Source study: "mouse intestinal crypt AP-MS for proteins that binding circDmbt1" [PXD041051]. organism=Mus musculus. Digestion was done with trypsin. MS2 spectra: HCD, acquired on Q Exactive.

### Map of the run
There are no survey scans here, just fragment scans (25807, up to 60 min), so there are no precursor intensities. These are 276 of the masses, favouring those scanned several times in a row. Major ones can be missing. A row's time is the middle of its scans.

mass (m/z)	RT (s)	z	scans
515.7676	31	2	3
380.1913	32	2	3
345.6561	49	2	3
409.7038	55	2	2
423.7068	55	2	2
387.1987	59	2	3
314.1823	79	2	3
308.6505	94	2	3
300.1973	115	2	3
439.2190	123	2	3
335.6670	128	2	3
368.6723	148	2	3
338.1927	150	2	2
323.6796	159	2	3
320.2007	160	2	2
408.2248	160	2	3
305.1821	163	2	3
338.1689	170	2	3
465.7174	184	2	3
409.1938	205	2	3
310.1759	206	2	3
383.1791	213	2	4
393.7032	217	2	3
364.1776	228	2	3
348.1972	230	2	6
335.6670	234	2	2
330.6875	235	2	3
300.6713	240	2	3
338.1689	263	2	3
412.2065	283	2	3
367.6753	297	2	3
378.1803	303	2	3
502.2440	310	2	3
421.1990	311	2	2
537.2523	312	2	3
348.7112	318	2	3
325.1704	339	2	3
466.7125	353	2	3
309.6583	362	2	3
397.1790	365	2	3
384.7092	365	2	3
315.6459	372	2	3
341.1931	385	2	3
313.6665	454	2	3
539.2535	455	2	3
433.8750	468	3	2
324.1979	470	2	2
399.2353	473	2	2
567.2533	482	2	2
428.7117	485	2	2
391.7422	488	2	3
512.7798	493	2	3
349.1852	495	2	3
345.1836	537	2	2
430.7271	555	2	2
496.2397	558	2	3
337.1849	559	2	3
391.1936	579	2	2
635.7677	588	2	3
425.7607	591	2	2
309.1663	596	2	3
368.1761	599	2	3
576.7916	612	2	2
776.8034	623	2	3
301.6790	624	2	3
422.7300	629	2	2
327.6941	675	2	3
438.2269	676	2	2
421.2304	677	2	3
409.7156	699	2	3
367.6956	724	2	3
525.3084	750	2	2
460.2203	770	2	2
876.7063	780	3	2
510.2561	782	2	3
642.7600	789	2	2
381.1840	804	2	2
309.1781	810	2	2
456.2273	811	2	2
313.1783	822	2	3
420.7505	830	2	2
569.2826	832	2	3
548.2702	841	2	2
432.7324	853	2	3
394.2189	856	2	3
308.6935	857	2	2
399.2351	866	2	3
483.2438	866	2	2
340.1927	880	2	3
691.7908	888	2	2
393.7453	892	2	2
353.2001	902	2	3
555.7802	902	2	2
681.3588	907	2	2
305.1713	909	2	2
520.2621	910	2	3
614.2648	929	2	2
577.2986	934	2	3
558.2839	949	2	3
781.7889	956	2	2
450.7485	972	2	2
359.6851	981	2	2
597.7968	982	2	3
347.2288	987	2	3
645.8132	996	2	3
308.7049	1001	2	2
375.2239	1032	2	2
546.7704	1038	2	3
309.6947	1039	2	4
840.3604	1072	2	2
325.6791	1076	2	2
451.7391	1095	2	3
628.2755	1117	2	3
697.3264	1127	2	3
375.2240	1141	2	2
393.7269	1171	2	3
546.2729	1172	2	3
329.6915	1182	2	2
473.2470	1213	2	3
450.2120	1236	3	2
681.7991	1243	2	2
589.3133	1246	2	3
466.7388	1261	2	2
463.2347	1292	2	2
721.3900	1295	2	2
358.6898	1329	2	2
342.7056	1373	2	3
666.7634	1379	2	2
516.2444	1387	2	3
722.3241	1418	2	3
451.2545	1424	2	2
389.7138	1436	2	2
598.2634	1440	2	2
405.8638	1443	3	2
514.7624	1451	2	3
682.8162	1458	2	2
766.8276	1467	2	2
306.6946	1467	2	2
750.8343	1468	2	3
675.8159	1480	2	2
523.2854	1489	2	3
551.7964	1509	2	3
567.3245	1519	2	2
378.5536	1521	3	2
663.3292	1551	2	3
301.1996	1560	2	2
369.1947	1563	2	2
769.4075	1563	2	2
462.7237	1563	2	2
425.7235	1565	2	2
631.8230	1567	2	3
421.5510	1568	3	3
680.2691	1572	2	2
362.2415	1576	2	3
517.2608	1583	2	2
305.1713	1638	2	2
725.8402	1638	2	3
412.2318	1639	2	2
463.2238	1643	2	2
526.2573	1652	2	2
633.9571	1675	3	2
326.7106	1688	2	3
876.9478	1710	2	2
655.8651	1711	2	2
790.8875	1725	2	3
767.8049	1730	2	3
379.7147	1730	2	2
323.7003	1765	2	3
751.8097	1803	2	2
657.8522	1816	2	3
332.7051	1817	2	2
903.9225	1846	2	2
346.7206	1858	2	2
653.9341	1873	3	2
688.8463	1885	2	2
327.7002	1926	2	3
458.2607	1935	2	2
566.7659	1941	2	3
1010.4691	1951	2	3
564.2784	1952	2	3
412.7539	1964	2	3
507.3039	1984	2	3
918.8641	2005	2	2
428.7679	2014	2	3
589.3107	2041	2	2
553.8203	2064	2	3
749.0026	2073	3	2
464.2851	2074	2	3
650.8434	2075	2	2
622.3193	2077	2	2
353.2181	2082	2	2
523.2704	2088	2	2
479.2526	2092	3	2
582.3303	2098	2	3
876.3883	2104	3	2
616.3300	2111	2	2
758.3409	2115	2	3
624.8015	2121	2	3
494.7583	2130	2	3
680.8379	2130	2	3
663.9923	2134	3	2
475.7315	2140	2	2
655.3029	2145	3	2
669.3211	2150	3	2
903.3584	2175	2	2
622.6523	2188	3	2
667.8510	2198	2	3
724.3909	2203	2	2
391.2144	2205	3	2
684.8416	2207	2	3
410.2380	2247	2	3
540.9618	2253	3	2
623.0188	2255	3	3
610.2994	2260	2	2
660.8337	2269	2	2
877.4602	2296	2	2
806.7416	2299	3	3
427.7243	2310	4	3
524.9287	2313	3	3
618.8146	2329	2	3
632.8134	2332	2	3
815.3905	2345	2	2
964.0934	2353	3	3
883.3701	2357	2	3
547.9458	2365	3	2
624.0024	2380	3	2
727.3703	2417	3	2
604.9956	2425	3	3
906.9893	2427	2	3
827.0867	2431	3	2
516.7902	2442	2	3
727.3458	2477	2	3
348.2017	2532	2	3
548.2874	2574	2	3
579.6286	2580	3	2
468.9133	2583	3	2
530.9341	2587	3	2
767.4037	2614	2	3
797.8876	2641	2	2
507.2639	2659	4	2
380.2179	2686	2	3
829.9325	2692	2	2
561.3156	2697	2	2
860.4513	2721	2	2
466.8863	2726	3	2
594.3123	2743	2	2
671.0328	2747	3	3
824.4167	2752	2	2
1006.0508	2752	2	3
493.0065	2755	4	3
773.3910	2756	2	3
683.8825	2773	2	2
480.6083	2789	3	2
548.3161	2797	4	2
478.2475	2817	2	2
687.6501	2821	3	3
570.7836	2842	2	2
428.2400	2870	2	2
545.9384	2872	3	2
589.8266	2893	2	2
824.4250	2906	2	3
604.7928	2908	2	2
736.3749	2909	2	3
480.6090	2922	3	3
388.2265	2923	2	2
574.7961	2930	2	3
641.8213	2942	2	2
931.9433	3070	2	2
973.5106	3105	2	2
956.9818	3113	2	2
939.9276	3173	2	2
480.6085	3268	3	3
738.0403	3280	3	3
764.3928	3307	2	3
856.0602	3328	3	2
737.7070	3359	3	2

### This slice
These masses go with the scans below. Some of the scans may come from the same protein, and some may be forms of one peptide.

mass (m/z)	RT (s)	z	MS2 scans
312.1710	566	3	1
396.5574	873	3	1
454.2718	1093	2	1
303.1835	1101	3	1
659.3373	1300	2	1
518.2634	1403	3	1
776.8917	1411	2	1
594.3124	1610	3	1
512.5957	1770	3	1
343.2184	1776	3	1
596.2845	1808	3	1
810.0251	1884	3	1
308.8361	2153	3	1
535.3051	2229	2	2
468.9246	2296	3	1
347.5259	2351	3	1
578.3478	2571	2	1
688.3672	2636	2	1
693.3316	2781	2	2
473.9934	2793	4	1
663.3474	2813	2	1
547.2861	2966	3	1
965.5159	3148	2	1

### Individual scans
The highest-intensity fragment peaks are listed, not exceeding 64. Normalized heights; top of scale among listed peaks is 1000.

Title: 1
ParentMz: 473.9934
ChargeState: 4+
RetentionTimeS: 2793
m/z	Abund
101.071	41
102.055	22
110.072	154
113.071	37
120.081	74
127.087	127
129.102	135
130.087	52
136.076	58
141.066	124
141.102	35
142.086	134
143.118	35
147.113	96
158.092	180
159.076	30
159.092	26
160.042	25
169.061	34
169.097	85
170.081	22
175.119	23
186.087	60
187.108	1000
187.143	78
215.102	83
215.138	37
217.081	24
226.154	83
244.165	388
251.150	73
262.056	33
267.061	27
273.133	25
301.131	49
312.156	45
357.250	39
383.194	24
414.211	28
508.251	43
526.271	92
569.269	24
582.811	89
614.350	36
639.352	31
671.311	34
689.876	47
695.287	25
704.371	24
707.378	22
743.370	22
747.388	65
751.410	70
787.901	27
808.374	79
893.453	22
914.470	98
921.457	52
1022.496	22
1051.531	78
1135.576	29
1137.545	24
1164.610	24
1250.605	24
Possible sequences:
  DVNADTILHYHQELPK, very high
Protein: Unconventional myosin-VIIb (Myo7b, Q99MZ6)
Fragment assignments: 101.071 (imm(Q)) | 102.055 (imm(E)) | 110.072 (imm(H)) | 129.102 (y1-18) | 130.087 (y1-17) | 136.076 (imm(Y)) | 147.113 (y1) | 158.092 (int(NA-28)) | 186.087 (int(NA)) | 187.108 (a2) | 187.143 (int(TI-28)) | 215.102 (b2) | 215.138 (int(TI)) | 217.081 (int(DT)) | 226.154 (y2-18) | 244.165 (y2) | 251.150 (int(LH)) | 273.133 (int(HY-28)) | 301.131 (int(HY)) | 357.250 (y3) | 414.211 (int(LHY)) | 508.251 (int(HQEL)) | 526.271 (y8^2) | 582.811 (y9^2) | 614.350 (y5) | 639.352 (y10^2) | 689.876 (y11^2) | 747.388 (y12^2) | 751.410 (y6) | 914.470 (y7) | 1051.531 (y8) | 1164.610 (y9)

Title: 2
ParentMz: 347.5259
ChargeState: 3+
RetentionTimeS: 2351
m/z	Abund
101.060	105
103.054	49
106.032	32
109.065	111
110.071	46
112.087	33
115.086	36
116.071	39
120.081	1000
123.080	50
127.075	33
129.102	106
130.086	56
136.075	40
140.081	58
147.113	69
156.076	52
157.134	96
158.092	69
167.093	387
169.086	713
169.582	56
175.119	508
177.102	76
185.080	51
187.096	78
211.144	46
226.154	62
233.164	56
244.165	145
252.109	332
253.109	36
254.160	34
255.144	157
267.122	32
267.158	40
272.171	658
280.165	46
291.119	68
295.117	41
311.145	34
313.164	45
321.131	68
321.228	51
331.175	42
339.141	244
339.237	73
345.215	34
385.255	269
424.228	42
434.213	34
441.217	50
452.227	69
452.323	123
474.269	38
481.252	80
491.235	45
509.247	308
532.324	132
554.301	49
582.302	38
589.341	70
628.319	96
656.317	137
Possible sequences:
  H(+57.02)GSLGFLPR, low
  (+57.02)-HGSLGFLPR, very low
Too few site-determining ions to place the modification firmly.
Protein: Large ribosomal subunit protein uL3 (Rpl3, P27659), if the peptide is right
Fragment assignments (best match): 110.071 (imm(H)) | 112.087 (imm(R-17)) | 120.081 (imm(F)) | 158.092 (y1-17) | 167.093 (a1) | 175.119 (y1) | 211.144 (int(LP)) | 252.109 (b2) | 254.160 (y2-18) | 255.144 (y2-17) | 272.171 (y2) | 311.145 (a3) | 321.131 (b3-18) | 339.141 (b3) | 385.255 (y3) | 424.228 (a4) | 434.213 (b4-18) | 452.227 (b4) | 481.252 (a5) | 491.235 (b5-18) | 509.247 (b5) | 532.324 (y4) | 589.341 (y5) | 628.319 (a6) | 656.317 (b6)

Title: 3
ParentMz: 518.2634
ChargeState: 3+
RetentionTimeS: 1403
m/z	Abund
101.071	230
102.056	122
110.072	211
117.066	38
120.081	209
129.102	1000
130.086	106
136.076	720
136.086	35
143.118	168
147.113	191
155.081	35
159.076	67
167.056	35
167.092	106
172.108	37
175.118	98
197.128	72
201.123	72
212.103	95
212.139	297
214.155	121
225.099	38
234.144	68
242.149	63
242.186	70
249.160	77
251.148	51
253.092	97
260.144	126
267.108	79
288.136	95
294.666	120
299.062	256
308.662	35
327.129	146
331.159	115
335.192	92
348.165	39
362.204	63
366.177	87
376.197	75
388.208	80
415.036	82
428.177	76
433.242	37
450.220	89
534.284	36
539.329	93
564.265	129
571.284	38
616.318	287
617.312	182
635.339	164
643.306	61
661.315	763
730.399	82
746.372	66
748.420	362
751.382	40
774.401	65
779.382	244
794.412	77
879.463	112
Possible sequences:
  LHHEVYLPNDTSK, very high
Protein: Unconventional myosin-VIIb (Myo7b, Q99MZ6)
Fragment assignments: 102.056 (imm(E)) | 110.072 (imm(H)) | 129.102 (y1-18) | 130.086 (y1-17) | 136.076 (imm(Y)) | 147.113 (y1) | 234.144 (y2) | 251.148 (b2) | 308.662 (b5^2) | 327.129 (int(PND)) | 331.159 (y6^2) | 335.192 (y3) | 348.165 (int(HEV-18)) | 366.177 (int(HEV)) | 388.208 (b3) | 428.177 (int(PNDT)) | 450.220 (y4) | 564.265 (y5) | 616.318 (b5) | 643.306 (y6-18) | 661.315 (y6) | 751.382 (a6) | 774.401 (y7) | 779.382 (b6)

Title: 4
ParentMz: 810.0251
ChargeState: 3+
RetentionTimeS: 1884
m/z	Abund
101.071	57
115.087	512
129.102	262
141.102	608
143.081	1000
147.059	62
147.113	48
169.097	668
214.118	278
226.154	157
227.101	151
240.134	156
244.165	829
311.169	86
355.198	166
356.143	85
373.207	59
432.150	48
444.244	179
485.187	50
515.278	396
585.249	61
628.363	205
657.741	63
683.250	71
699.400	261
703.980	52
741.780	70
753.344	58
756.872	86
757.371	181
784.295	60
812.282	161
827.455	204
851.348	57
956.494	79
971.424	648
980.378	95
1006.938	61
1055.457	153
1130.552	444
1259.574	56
Possible sequences:
  AAAPAPEEEMDEC(+57.02)EQALAAEPKA, high
Protein: Elongation factor 1-gamma (Eef1g, Q9D8N0)
Fragment assignments: 101.071 (imm(Q)) | 115.087 (a2) | 143.081 (b2) | 214.118 (b3) | 240.134 (int(AAP)) | 311.169 (b4) | 355.198 (int(EPK)) | 356.143 (int(PEE)) | 444.244 (y4) | 485.187 (int(PEEE)) | 515.278 (y5) | 699.400 (y7)

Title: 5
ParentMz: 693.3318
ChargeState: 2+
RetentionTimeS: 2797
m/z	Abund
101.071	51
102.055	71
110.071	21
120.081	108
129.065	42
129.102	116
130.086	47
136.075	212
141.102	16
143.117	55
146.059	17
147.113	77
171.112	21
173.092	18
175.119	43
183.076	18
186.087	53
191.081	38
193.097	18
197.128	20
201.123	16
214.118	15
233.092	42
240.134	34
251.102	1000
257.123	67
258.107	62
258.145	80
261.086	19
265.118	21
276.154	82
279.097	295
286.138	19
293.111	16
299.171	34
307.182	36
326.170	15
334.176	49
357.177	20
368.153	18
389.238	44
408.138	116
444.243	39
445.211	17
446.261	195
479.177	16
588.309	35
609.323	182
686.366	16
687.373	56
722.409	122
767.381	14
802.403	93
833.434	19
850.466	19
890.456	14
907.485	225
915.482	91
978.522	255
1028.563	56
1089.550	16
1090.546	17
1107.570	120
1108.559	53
Possible sequences:
  DYEAGQLYGLEK, very high
Protein: La-related protein 1 (Larp1, Q6ZQ58)
Fragment assignments: 101.071 (imm(Q)) | 102.055 (imm(E)) | 129.065 (int(AG)) | 129.102 (y1-18) | 130.086 (y1-17) | 136.075 (imm(Y)) | 143.117 (int(GL-28)) | 147.113 (y1) | 171.112 (int(GL)) | 186.087 (int(GQ)) | 251.102 (a2) | 257.123 (int(AGQ)) | 258.107 (int(EAG)) | 258.145 (y2-18) | 261.086 (b2-18) | 265.118 (int(YE-28)) | 276.154 (y2) | 279.097 (b2) | 293.111 (int(YE)) | 299.171 (int(GQL)) | 334.176 (int(LYG)) | 389.238 (y3) | 408.138 (b3) | 446.261 (y4) | 479.177 (b4) | 609.323 (y5) | 722.409 (y6) | 833.434 (y7-17) | 850.466 (y7) | 890.456 (y8-17) | 907.485 (y8) | 978.522 (y9) | 1089.550 (y10-18) | 1090.546 (y10-17) | 1107.570 (y10)

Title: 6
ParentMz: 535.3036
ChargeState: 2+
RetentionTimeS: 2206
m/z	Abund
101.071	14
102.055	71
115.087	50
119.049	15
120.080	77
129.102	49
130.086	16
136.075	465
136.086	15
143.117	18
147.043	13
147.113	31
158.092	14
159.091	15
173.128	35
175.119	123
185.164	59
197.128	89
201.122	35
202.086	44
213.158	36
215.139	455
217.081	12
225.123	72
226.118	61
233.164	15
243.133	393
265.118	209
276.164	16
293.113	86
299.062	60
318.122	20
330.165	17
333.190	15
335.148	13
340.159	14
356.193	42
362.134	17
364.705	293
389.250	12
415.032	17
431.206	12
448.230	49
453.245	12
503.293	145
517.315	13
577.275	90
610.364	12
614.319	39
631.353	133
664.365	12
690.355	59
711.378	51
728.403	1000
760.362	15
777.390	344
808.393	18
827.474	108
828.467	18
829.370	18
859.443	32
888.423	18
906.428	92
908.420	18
Possible sequences:
  ELVPQNLTR, very high
Protein: Unconventional myosin-VIIb (Myo7b, Q99MZ6)
Fragment assignments: 101.071 (imm(Q)) | 102.055 (a1) | 158.092 (y1-17) | 175.119 (y1) | 185.164 (int(LV-28)) | 197.128 (int(VP)) | 213.158 (int(LV)) | 215.139 (a2) | 225.123 (b2-18) | 226.118 (int(PQ)) | 243.133 (b2) | 276.164 (y2) | 340.159 (int(PQN)) | 356.193 (y6-17^2) | 364.705 (y6^2) | 389.250 (y3) | 453.245 (int(PQNL)) | 503.293 (y4) | 614.319 (y5-17) | 631.353 (y5) | 711.378 (y6-17) | 728.403 (y6) | 827.474 (y7)

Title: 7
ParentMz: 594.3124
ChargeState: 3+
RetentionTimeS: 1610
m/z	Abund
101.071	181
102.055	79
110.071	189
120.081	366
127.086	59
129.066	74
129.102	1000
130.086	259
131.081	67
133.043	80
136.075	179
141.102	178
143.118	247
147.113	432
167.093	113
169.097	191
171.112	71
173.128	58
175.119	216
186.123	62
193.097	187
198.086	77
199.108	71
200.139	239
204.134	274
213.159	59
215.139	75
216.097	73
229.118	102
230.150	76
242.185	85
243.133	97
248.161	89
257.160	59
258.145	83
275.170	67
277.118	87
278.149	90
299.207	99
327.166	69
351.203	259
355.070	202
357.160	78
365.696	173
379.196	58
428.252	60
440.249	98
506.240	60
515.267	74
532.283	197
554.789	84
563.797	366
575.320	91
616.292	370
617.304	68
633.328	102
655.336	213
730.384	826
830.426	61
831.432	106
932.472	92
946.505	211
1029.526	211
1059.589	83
Possible sequences:
  PATGISQPPTTPTGQATR, very high
Protein: La-related protein 1 (Larp1, Q6ZQ58)
Fragment assignments: 101.071 (imm(Q)) | 141.102 (a2) | 169.097 (b2) | 175.119 (y1) | 258.145 (int(GIS)) | 327.166 (b4) | 365.696 (y7^2) | 440.249 (b5) | 515.267 (y10^2) | 532.283 (y5) | 554.789 (y11-18^2) | 563.797 (y11^2) | 633.328 (y6) | 655.336 (b7) | 730.384 (y7) | 831.432 (y8) | 932.472 (y9) | 1029.526 (y10)

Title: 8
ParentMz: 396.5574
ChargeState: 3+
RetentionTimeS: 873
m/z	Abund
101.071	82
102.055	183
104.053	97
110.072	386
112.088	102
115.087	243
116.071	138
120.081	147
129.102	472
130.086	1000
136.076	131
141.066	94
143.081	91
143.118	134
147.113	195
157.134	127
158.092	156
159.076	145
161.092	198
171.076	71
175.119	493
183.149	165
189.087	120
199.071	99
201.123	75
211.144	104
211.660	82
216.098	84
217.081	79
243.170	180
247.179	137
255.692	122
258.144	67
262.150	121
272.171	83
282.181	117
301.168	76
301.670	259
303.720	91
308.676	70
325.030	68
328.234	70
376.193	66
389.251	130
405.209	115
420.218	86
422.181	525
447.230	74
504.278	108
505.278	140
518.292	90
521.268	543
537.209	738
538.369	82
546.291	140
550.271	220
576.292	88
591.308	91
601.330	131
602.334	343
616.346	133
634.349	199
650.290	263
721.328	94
Possible sequences:
  KKPLALDC(+57.02)SR, very high
Protein: Unconventional myosin-VIIb (Myo7b, Q99MZ6)
Fragment assignments: 112.088 (imm(R-17)) | 129.102 (b2^2) | 158.092 (y1-17) | 175.119 (y1) | 262.150 (y2) | 282.181 (int(PLA)) | 422.181 (y3) | 537.209 (y4) | 538.369 (b5) | 650.290 (y5) | 721.328 (y6)

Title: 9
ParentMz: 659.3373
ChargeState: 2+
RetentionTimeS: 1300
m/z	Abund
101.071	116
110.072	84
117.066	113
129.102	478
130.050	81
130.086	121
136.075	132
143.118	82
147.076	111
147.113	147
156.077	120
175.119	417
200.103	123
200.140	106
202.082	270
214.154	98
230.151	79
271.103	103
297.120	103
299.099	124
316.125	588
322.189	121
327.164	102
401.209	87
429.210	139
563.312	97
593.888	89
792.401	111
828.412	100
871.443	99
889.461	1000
Possible sequences:
  (+57.02)-SGNIPAGTTVDTK, moderate
Protein: Protein argonaute-2 (Ago2, Q8CJG0), if the peptide is right
Fragment assignments: 117.066 (a1) | 129.102 (y1-18) | 130.086 (y1-17) | 147.113 (y1) | 202.082 (b2) | 230.151 (y2-18) | 299.099 (b3-17) | 316.125 (b3) | 327.164 (int(PAGT)) | 429.210 (b4) | 792.401 (y8) | 871.443 (y9-18) | 889.461 (y9)

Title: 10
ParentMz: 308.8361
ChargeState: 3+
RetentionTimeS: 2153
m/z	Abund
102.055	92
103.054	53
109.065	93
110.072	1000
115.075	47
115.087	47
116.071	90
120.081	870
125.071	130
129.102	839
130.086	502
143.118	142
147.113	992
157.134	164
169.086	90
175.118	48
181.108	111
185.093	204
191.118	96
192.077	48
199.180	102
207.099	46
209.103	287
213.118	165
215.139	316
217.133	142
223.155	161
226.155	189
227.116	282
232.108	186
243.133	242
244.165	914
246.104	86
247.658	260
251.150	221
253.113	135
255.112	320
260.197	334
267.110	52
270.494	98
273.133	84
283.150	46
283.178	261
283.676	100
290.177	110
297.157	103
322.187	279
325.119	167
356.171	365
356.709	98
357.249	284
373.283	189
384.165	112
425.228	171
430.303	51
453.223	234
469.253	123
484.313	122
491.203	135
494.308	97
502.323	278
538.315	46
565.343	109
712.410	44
Possible sequences:
  DPFAHLPK, very high
Protein: Elongation factor 1-gamma (Eef1g, Q9D8N0)
Fragment assignments: 110.072 (imm(H)) | 120.081 (imm(F)) | 129.102 (y1-18) | 130.086 (y1-17) | 147.113 (y1) | 181.108 (int(AH-28)) | 185.093 (a2) | 209.103 (int(AH)) | 223.155 (int(HL-28)) | 226.155 (y2-18) | 244.165 (y2) | 247.658 (y4^2) | 251.150 (int(HL)) | 270.494 (y7^3) | 283.178 (y5^2) | 322.187 (int(AHL)) | 356.171 (int(FAH)) | 356.709 (y6^2) | 357.249 (y3) | 453.223 (int(PFAH)) | 469.253 (int(FAHL)) | 494.308 (y4) | 565.343 (y5) | 712.410 (y6)

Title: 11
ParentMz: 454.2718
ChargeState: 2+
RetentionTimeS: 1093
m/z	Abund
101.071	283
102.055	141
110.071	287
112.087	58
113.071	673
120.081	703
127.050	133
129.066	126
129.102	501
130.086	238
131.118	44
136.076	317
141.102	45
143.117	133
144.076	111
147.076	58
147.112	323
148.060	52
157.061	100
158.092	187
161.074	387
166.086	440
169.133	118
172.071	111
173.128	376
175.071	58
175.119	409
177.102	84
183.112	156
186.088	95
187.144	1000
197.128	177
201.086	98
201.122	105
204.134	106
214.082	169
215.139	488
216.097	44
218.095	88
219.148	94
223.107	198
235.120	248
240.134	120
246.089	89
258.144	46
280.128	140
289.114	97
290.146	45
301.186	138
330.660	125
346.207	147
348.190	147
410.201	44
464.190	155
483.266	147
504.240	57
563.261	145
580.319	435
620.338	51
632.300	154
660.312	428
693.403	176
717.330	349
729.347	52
Possible sequences:
  TLLPHAQK, very high
Protein: Unconventional myosin-VIIb (Myo7b, Q99MZ6)
Fragment assignments: 101.071 (imm(Q)) | 110.071 (imm(H)) | 129.102 (y1-18) | 130.086 (y1-17) | 147.112 (y1) | 187.144 (a2) | 197.128 (b2-18) | 215.139 (b2) | 258.144 (y2-17) | 346.207 (y3) | 483.266 (y4) | 580.319 (y5) | 693.403 (y6)

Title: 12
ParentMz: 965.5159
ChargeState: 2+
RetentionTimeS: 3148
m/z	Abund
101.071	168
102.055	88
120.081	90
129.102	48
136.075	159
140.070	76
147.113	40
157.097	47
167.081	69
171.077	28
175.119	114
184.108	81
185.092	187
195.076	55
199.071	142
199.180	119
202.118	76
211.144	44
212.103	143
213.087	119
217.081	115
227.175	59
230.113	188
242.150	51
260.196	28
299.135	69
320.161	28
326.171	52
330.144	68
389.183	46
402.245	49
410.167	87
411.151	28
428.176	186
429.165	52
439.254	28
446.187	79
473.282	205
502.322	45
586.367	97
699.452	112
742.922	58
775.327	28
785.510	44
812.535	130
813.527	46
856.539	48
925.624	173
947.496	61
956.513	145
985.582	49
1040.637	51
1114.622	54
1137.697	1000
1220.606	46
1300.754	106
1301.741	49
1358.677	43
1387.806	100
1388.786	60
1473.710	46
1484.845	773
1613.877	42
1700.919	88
Possible sequences:
  QTSEPSYPDILLIAINR, very high
Protein: Unconventional myosin-VIIb (Myo7b, Q99MZ6)
Fragment assignments: 101.071 (a1) | 102.055 (imm(E)) | 136.075 (imm(Y)) | 157.097 (int(PS-28)) | 167.081 (int(PS-18)) | 175.119 (y1) | 185.092 (int(PS)) | 199.071 (int(SE-18)) | 199.180 (int(IL-28)) | 202.118 (a2) | 212.103 (b2-18) | 213.087 (b2-17) | 217.081 (int(SE)) | 227.175 (int(IL)) | 230.113 (b2) | 299.135 (b3-18) | 326.171 (int(PDI)) | 402.245 (y3) | 428.176 (b4-18) | 429.165 (b4-17) | 439.254 (int(PDIL)) | 446.187 (b4) | 473.282 (y4) | 586.367 (y5) | 699.452 (y6) | 742.922 (y13^2) | 775.327 (b7-18) | 812.535 (y7) | 925.624 (y8) | 956.513 (precursor-18^2) | 1040.637 (y9) | 1137.697 (y10) | 1300.754 (y11) | 1387.806 (y12) | 1484.845 (y13) | 1613.877 (y14) | 1700.919 (y15)

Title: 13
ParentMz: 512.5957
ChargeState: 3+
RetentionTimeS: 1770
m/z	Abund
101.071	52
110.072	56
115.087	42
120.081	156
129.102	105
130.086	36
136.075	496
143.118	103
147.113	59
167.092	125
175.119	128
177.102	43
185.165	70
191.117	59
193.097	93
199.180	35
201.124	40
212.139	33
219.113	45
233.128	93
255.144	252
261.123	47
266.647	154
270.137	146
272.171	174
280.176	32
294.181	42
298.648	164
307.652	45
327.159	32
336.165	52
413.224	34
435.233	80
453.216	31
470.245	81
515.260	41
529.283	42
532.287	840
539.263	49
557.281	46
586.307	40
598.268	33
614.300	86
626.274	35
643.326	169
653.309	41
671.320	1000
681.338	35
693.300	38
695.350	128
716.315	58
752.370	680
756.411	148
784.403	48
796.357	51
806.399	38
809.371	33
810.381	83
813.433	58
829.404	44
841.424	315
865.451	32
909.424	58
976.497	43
Possible sequences:
  FYVFGVATTMMIR, high
Protein: Slc25a44 protein (Slc25a44, Q05DJ3)
Fragment assignments: 120.081 (imm(F)) | 136.075 (imm(Y)) | 175.119 (y1) | 529.283 (a4) | 539.263 (b4-18) | 557.281 (b4) | 586.307 (a5) | 614.300 (b5) | 695.350 (b6-18) | 752.370 (y6) | 756.411 (a7) | 784.403 (b7) | 806.399 (y7-17)

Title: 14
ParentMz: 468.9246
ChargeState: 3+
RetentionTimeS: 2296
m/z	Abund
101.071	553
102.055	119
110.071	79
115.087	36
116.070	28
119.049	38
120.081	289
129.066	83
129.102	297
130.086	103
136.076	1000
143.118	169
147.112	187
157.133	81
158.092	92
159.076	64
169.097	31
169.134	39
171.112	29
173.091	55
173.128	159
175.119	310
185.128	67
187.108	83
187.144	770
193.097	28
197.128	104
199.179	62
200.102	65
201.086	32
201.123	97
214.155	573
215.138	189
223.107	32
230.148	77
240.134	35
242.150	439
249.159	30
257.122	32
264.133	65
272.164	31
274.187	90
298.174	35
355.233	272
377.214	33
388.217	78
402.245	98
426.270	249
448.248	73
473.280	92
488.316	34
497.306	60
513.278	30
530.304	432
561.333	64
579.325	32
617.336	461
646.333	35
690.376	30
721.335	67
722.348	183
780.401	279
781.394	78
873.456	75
Possible sequences:
  (+57.02)-ALIAAQYSGAQVR, high
Protein: Elongation factor 1-gamma (Eef1g, Q9D8N0)
Fragment assignments: 101.071 (a1) | 129.066 (b1) | 136.076 (imm(Y)) | 157.133 (int(IA-28)) | 158.092 (y1-17) | 175.119 (y1) | 185.128 (int(IA)) | 200.102 (int(AQ)) | 214.155 (a2) | 242.150 (b2) | 257.122 (int(GAQ)) | 274.187 (y2) | 355.233 (b3) | 402.245 (y3) | 426.270 (b4) | 473.280 (y4) | 497.306 (b5) | 513.278 (y5-17) | 530.304 (y5) | 617.336 (y6) | 780.401 (y7)

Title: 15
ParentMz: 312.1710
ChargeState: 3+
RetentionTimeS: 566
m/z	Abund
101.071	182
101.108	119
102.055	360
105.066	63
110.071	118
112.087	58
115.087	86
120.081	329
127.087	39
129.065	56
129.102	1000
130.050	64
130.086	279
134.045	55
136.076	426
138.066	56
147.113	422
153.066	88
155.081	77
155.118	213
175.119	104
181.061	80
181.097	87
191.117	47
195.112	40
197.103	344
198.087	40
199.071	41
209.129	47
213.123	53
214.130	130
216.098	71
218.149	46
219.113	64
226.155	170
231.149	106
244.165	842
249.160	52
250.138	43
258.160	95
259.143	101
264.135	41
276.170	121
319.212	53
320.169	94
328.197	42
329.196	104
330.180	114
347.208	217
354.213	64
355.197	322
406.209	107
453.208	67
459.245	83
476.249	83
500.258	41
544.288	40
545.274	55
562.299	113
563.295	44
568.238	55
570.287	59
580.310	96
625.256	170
Possible sequences:
  KFAESQPK, very high
Protein: Elongation factor 1-gamma (Eef1g, Q9D8N0)
Fragment assignments: 101.071 (imm(Q)) | 101.108 (a1) | 102.055 (imm(E)) | 120.081 (imm(F)) | 129.102 (y1-18) | 130.086 (y1-17) | 147.113 (y1) | 226.155 (y2-18) | 244.165 (y2) | 258.160 (b2-18) | 259.143 (b2-17) | 276.170 (b2) | 319.212 (a3) | 329.196 (b3-18) | 330.180 (b3-17) | 347.208 (b3) | 354.213 (y3-18) | 355.197 (y3-17) | 476.249 (b4) | 545.274 (b5-18) | 570.287 (y5-18)

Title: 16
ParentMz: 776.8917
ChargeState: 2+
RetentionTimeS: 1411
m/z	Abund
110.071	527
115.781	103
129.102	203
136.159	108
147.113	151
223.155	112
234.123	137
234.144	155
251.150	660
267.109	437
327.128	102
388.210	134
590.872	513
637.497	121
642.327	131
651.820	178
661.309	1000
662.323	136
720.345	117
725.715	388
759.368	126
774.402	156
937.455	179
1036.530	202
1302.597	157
Same neutral mass as scan 3, at another charge and at about the same time. Shared peaks include scan 3's b2, b3, y1, y2, y6 and y7.
Possible sequences:
  LHHEVYLPNDTSK, very high
Protein: Unconventional myosin-VIIb (Myo7b, Q99MZ6)
Fragment assignments: 110.071 (imm(H)) | 129.102 (y1-18) | 147.113 (y1) | 223.155 (a2) | 234.144 (y2) | 251.150 (b2) | 267.109 (int(HE)) | 327.128 (int(PND)) | 388.210 (b3) | 651.820 (y11^2) | 661.309 (y6) | 720.345 (y12^2) | 774.402 (y7) | 937.455 (y8) | 1036.530 (y9) | 1302.597 (b11-17)

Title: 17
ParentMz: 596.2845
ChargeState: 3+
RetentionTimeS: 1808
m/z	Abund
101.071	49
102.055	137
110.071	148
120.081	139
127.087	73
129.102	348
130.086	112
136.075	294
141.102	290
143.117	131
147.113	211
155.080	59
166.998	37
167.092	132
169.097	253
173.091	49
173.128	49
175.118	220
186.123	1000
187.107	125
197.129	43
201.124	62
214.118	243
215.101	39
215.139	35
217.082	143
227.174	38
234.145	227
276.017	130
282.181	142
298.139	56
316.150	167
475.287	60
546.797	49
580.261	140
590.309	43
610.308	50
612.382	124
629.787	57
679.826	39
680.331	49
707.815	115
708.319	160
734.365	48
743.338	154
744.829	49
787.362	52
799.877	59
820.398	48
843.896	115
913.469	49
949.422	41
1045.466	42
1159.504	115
Possible sequences:
  NVTDVVNTC(+57.02)H(+57.02)DAGISK, moderate
Protein: RNA-splicing ligase RtcB homolog (Rtcb, Q99LF4), if the peptide is right
Fragment assignments: 110.071 (imm(H)) | 129.102 (y1-18) | 130.086 (y1-17) | 147.113 (y1) | 186.123 (a2) | 214.118 (b2) | 234.145 (y2) | 298.139 (b3-17) | 316.150 (int(VTD)) | 475.287 (y5) | 580.261 (y10^2) | 590.309 (y6) | 610.308 (b6-18) | 629.787 (y11^2) | 787.362 (y14^2) | 1045.466 (y9) | 1159.504 (y10)

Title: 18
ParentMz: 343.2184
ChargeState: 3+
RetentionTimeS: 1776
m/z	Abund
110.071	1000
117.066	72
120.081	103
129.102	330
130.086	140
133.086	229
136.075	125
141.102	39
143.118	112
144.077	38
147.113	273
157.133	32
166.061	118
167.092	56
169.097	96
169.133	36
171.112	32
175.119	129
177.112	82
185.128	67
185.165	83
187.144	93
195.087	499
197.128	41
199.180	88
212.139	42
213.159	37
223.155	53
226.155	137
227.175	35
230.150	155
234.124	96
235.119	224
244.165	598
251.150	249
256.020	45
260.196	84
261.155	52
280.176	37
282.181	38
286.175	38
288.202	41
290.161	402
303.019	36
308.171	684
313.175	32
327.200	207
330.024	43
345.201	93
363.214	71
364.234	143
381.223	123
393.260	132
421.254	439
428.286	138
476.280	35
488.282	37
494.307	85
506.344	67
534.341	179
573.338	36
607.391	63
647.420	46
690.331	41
Possible sequences:
  HGLLLIHPK, very high
Protein: Unconventional myosin-VIIb (Myo7b, Q99MZ6)
Fragment assignments: 110.071 (imm(H)) | 129.102 (y1-18) | 130.086 (y1-17) | 143.118 (int(GL-28)) | 147.113 (y1) | 167.092 (a2) | 171.112 (int(GL)) | 195.087 (b2) | 199.180 (int(LL-28)) | 223.155 (int(IH-28)) | 226.155 (y2-18) | 227.175 (int(LL)) | 235.119 (int(HP)) | 244.165 (y2) | 251.150 (int(IH)) | 280.176 (a3) | 290.161 (b3-18) | 308.171 (b3) | 363.214 (y3-18) | 364.234 (int(LIH)) | 381.223 (y3) | 393.260 (a4) | 421.254 (b4) | 494.307 (y4) | 506.344 (a5) | 534.341 (b5) | 607.391 (y5) | 647.420 (b6)

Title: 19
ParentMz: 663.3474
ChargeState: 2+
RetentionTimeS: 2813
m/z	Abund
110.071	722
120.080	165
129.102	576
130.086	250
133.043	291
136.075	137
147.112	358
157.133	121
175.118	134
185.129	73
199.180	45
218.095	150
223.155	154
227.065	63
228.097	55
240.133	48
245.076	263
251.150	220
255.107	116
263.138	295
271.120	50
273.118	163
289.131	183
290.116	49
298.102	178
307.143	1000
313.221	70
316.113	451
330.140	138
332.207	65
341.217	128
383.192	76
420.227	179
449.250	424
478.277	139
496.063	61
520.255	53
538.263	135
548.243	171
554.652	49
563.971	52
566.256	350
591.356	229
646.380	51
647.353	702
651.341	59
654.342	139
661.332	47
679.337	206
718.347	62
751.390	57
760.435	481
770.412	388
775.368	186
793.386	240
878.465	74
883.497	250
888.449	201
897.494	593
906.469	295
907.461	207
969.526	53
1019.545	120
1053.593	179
Possible sequences:
  EDAIHLGGLIC(+57.02)K, very high
Protein: Unconventional myosin-VIIb (Myo7b, Q99MZ6)
Fragment assignments: 110.071 (imm(H)) | 129.102 (y1-18) | 130.086 (y1-17) | 133.043 (imm(C(cam))) | 147.112 (y1) | 157.133 (int(AI-28)) | 185.129 (int(AI)) | 223.155 (int(IH-28)) | 227.065 (b2-18) | 245.076 (b2) | 251.150 (int(IH)) | 289.131 (y2-18) | 290.116 (y2-17) | 298.102 (b3-18) | 307.143 (y2) | 316.113 (b3) | 341.217 (int(LGGL)) | 420.227 (y3) | 449.250 (y8^2) | 538.263 (a5) | 548.243 (b5-18) | 566.256 (b5) | 647.353 (y6) | 651.341 (a6) | 654.342 (precursor-18^2) | 661.332 (b6-18) | 679.337 (b6) | 718.347 (b7-18) | 760.435 (y7) | 775.368 (b8-18) | 793.386 (b8) | 878.465 (a9) | 888.449 (b9-18) | 897.494 (y8) | 906.469 (b9) | 1019.545 (b10)

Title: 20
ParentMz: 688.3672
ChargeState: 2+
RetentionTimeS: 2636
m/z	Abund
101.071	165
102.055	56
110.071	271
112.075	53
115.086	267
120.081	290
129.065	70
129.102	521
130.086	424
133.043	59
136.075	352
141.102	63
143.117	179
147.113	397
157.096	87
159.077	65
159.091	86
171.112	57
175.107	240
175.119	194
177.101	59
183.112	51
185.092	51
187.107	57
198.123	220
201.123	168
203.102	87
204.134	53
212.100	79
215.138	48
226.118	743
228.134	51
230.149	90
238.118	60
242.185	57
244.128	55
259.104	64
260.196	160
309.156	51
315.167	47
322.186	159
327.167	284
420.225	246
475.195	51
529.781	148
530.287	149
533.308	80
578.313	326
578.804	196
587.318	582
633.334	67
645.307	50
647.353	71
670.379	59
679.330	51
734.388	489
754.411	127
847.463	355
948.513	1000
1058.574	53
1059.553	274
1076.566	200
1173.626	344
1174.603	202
Possible sequences:
  TTPQTLSNLC(+57.02)LK, very high
Protein: Protein argonaute-2 (Ago2, Q8CJG0)
Fragment assignments: 101.071 (imm(Q)) | 129.102 (y1-18) | 130.086 (y1-17) | 133.043 (imm(C(cam))) | 147.113 (y1) | 175.107 (a2) | 183.112 (int(LS-18)) | 185.092 (b2-18) | 198.123 (int(PQ-28)) | 201.123 (int(LS)) | 203.102 (b2) | 215.138 (int(TL)) | 226.118 (int(PQ)) | 228.134 (int(NL)) | 242.185 (y2-18) | 260.196 (y2) | 309.156 (int(TPQ-18)) | 315.167 (int(LSN)) | 327.167 (int(TPQ)) | 420.225 (y3) | 475.195 (int(SNLC(+57.02))) | 529.781 (y9-18^2) | 530.287 (y9-18^2 iso1) | 533.308 (y4) | 578.313 (y10-18^2) | 578.804 (y10-17^2) | 587.318 (y10^2) | 647.353 (y5) | 734.388 (y6) | 847.463 (y7) | 948.513 (y8) | 1058.574 (y9-18) | 1059.553 (y9-17) | 1076.566 (y9) | 1173.626 (y10)

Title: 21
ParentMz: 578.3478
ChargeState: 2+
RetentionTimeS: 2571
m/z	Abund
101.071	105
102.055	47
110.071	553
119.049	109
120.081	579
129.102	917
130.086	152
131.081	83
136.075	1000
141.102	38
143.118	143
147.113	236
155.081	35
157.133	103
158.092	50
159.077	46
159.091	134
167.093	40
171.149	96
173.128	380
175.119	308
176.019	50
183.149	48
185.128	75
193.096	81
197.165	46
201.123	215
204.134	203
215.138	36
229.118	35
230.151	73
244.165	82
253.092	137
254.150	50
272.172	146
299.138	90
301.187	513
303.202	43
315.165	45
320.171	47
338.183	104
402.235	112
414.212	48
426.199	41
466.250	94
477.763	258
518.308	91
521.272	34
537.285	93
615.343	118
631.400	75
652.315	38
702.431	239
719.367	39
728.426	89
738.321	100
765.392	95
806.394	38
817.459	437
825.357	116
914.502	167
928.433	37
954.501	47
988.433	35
Possible sequences:
  KLWLNVTPGK, very high
Protein: Unconventional myosin-VIIb (Myo7b, Q99MZ6)
Fragment assignments: 129.102 (y1-18) | 130.086 (y1-17) | 147.113 (y1) | 159.091 (imm(W)) | 204.134 (y2) | 301.187 (y3) | 402.235 (y4) | 615.343 (y6) | 728.426 (y7) | 914.502 (y8)
Probable co-eluting peptide: SLHDAIMIVR, 2+, precursor 577.82. Ions: 175.119 (y1) | 201.123 (b2) | 338.183 (b3) | 518.308 (y4) | 702.431 (y6) | 817.459 (y7)

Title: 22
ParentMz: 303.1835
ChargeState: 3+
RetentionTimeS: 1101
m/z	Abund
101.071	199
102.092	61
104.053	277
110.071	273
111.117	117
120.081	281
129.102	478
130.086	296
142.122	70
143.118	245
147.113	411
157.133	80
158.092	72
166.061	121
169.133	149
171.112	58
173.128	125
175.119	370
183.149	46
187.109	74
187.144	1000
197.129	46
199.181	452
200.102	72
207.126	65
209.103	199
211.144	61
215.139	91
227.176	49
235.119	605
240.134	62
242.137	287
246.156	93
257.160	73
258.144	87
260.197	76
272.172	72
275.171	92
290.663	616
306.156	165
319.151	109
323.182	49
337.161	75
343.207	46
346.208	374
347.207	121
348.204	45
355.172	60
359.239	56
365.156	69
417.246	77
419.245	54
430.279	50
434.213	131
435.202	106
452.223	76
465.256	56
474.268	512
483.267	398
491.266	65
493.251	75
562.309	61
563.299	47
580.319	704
Same neutral mass as scan 11, at another charge and at about the same time. The peaks in common include scan 11's b2, y1, y3, y4 and y5.
Possible sequences:
  TLLPHAQK, very high
Protein: Unconventional myosin-VIIb (Myo7b, Q99MZ6)
Fragment assignments: 101.071 (imm(Q)) | 110.071 (imm(H)) | 129.102 (y1-18) | 130.086 (y1-17) | 147.113 (y1) | 183.149 (int(LP-28)) | 187.144 (a2) | 197.129 (b2-18) | 199.181 (int(LL-28)) | 200.102 (int(AQ)) | 207.126 (int(PH-28)) | 209.103 (int(HA)) | 211.144 (int(LP)) | 215.139 (b2) | 227.176 (int(LL)) | 235.119 (int(PH)) | 242.137 (y4^2) | 257.160 (y2-18) | 258.144 (y2-17) | 275.171 (y2) | 290.663 (y5^2) | 306.156 (int(PHA)) | 337.161 (int(HAQ)) | 346.208 (y3) | 347.207 (y6^2) | 348.204 (int(LPH)) | 434.213 (int(PHAQ)) | 465.256 (y4-18) | 483.267 (y4) | 580.319 (y5)

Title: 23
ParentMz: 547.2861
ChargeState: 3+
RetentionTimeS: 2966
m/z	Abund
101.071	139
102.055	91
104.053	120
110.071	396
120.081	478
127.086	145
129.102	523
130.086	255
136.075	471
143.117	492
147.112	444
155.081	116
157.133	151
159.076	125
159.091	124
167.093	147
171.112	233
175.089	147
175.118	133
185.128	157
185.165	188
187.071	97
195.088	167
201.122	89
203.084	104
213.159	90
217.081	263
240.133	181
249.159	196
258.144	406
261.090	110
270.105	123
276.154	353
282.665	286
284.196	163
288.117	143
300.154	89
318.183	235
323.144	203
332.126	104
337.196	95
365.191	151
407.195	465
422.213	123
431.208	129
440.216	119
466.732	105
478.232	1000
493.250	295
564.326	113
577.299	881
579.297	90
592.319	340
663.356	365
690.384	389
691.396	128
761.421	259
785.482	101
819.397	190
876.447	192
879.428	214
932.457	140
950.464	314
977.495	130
Possible sequences:
  GLGHQVATDALVAMEK, very high
Protein: RNA-splicing ligase RtcB homolog (Rtcb, Q99LF4)
Fragment assignments: 101.071 (imm(Q)) | 102.055 (imm(E)) | 104.053 (imm(M)) | 110.071 (imm(H)) | 129.102 (y1-18) | 130.086 (y1-17) | 143.117 (a2) | 147.112 (y1) | 157.133 (int(AL-28)) | 159.076 (int(DA-28)) | 167.093 (int(GH-28)) | 171.112 (b2) | 175.089 (int(AM-28)) | 185.128 (int(AL)) | 185.165 (int(LV-28)) | 187.071 (int(DA)) | 195.088 (int(GH)) | 203.084 (int(AM)) | 213.159 (int(LV)) | 217.081 (int(TD)) | 258.144 (y2-18) | 261.090 (int(ME)) | 270.105 (int(ATD-18)) | 276.154 (y2) | 284.196 (int(ALV)) | 288.117 (int(ATD)) | 300.154 (int(DAL)) | 323.144 (int(GHQ)) | 332.126 (int(AME)) | 337.196 (a4) | 365.191 (b4) | 407.195 (y3) | 422.213 (int(GHQV)) | 431.208 (b9-18^2) | 440.216 (b9^2) | 466.732 (b10-18^2) | 478.232 (y4) | 493.250 (b5) | 564.326 (a6) | 577.299 (y5) | 592.319 (b6) | 663.356 (b7) | 690.384 (y6) | 761.421 (y7) | 876.447 (y8) | 879.428 (b9) | 932.457 (b10-18) | 950.464 (b10) | 977.495 (y9)

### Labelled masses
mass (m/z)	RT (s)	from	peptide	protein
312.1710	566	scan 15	KFAESQPK	Eef1g
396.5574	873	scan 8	KKPLALDC(+57.02)SR	Myo7b
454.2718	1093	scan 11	TLLPHAQK	Myo7b
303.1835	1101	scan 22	TLLPHAQK	Myo7b
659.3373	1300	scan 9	(+57.02)-SGNIPAGTTVDTK (uncertain)	Ago2, if the peptide is right
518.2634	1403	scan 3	LHHEVYLPNDTSK	Myo7b
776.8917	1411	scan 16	LHHEVYLPNDTSK	Myo7b
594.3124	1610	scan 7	PATGISQPPTTPTGQATR	Larp1
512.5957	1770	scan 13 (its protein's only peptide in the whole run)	FYVFGVATTMMIR	Slc25a44 (rests on one peptide)
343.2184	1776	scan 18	HGLLLIHPK	Myo7b
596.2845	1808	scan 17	NVTDVVNTC(+57.02)H(+57.02)DAGISK (uncertain)	Rtcb, if the peptide is right
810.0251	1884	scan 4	AAAPAPEEEMDEC(+57.02)EQALAAEPKA	Eef1g
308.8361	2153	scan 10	DPFAHLPK	Eef1g
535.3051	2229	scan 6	ELVPQNLTR	Myo7b
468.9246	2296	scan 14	(+57.02)-ALIAAQYSGAQVR	Eef1g
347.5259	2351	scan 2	H(+57.02)GSLGFLPR (only a guess)	Rpl3, if the peptide is right
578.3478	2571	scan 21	KLWLNVTPGK	Myo7b
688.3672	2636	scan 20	TTPQTLSNLC(+57.02)LK	Ago2
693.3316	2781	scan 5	DYEAGQLYGLEK	Larp1
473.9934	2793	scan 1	DVNADTILHYHQELPK	Myo7b
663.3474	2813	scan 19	EDAIHLGGLIC(+57.02)K	Myo7b
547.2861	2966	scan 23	GLGHQVATDALVAMEK	Rtcb
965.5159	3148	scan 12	QTSEPSYPDILLIAINR	Myo7b

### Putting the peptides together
- Scans 1, 3, 6, 8, 11, 12, 16, 18, 19, 21 and 22: 9 peptides of Unconventional myosin-VIIb (Myo7b, Q99MZ6). These scans cover residues 1743-1750, 1757-1766, 1796-1808, 1890-1915, 1926-1937, 1956-1964 and 2013-2038 of its 2113 residues.
- Scans 4, 10, 14 and 15: 4 peptides of Elongation factor 1-gamma (Eef1g, Q9D8N0). These scans cover residues 18-30, 220-227, 254-276 and 278-285 of its 437 residues.
- Scans 5 and 7: 2 peptides of La-related protein 1 (Larp1, Q6ZQ58). These scans cover residues 958-969 and 1038-1055 of its 1072 residues.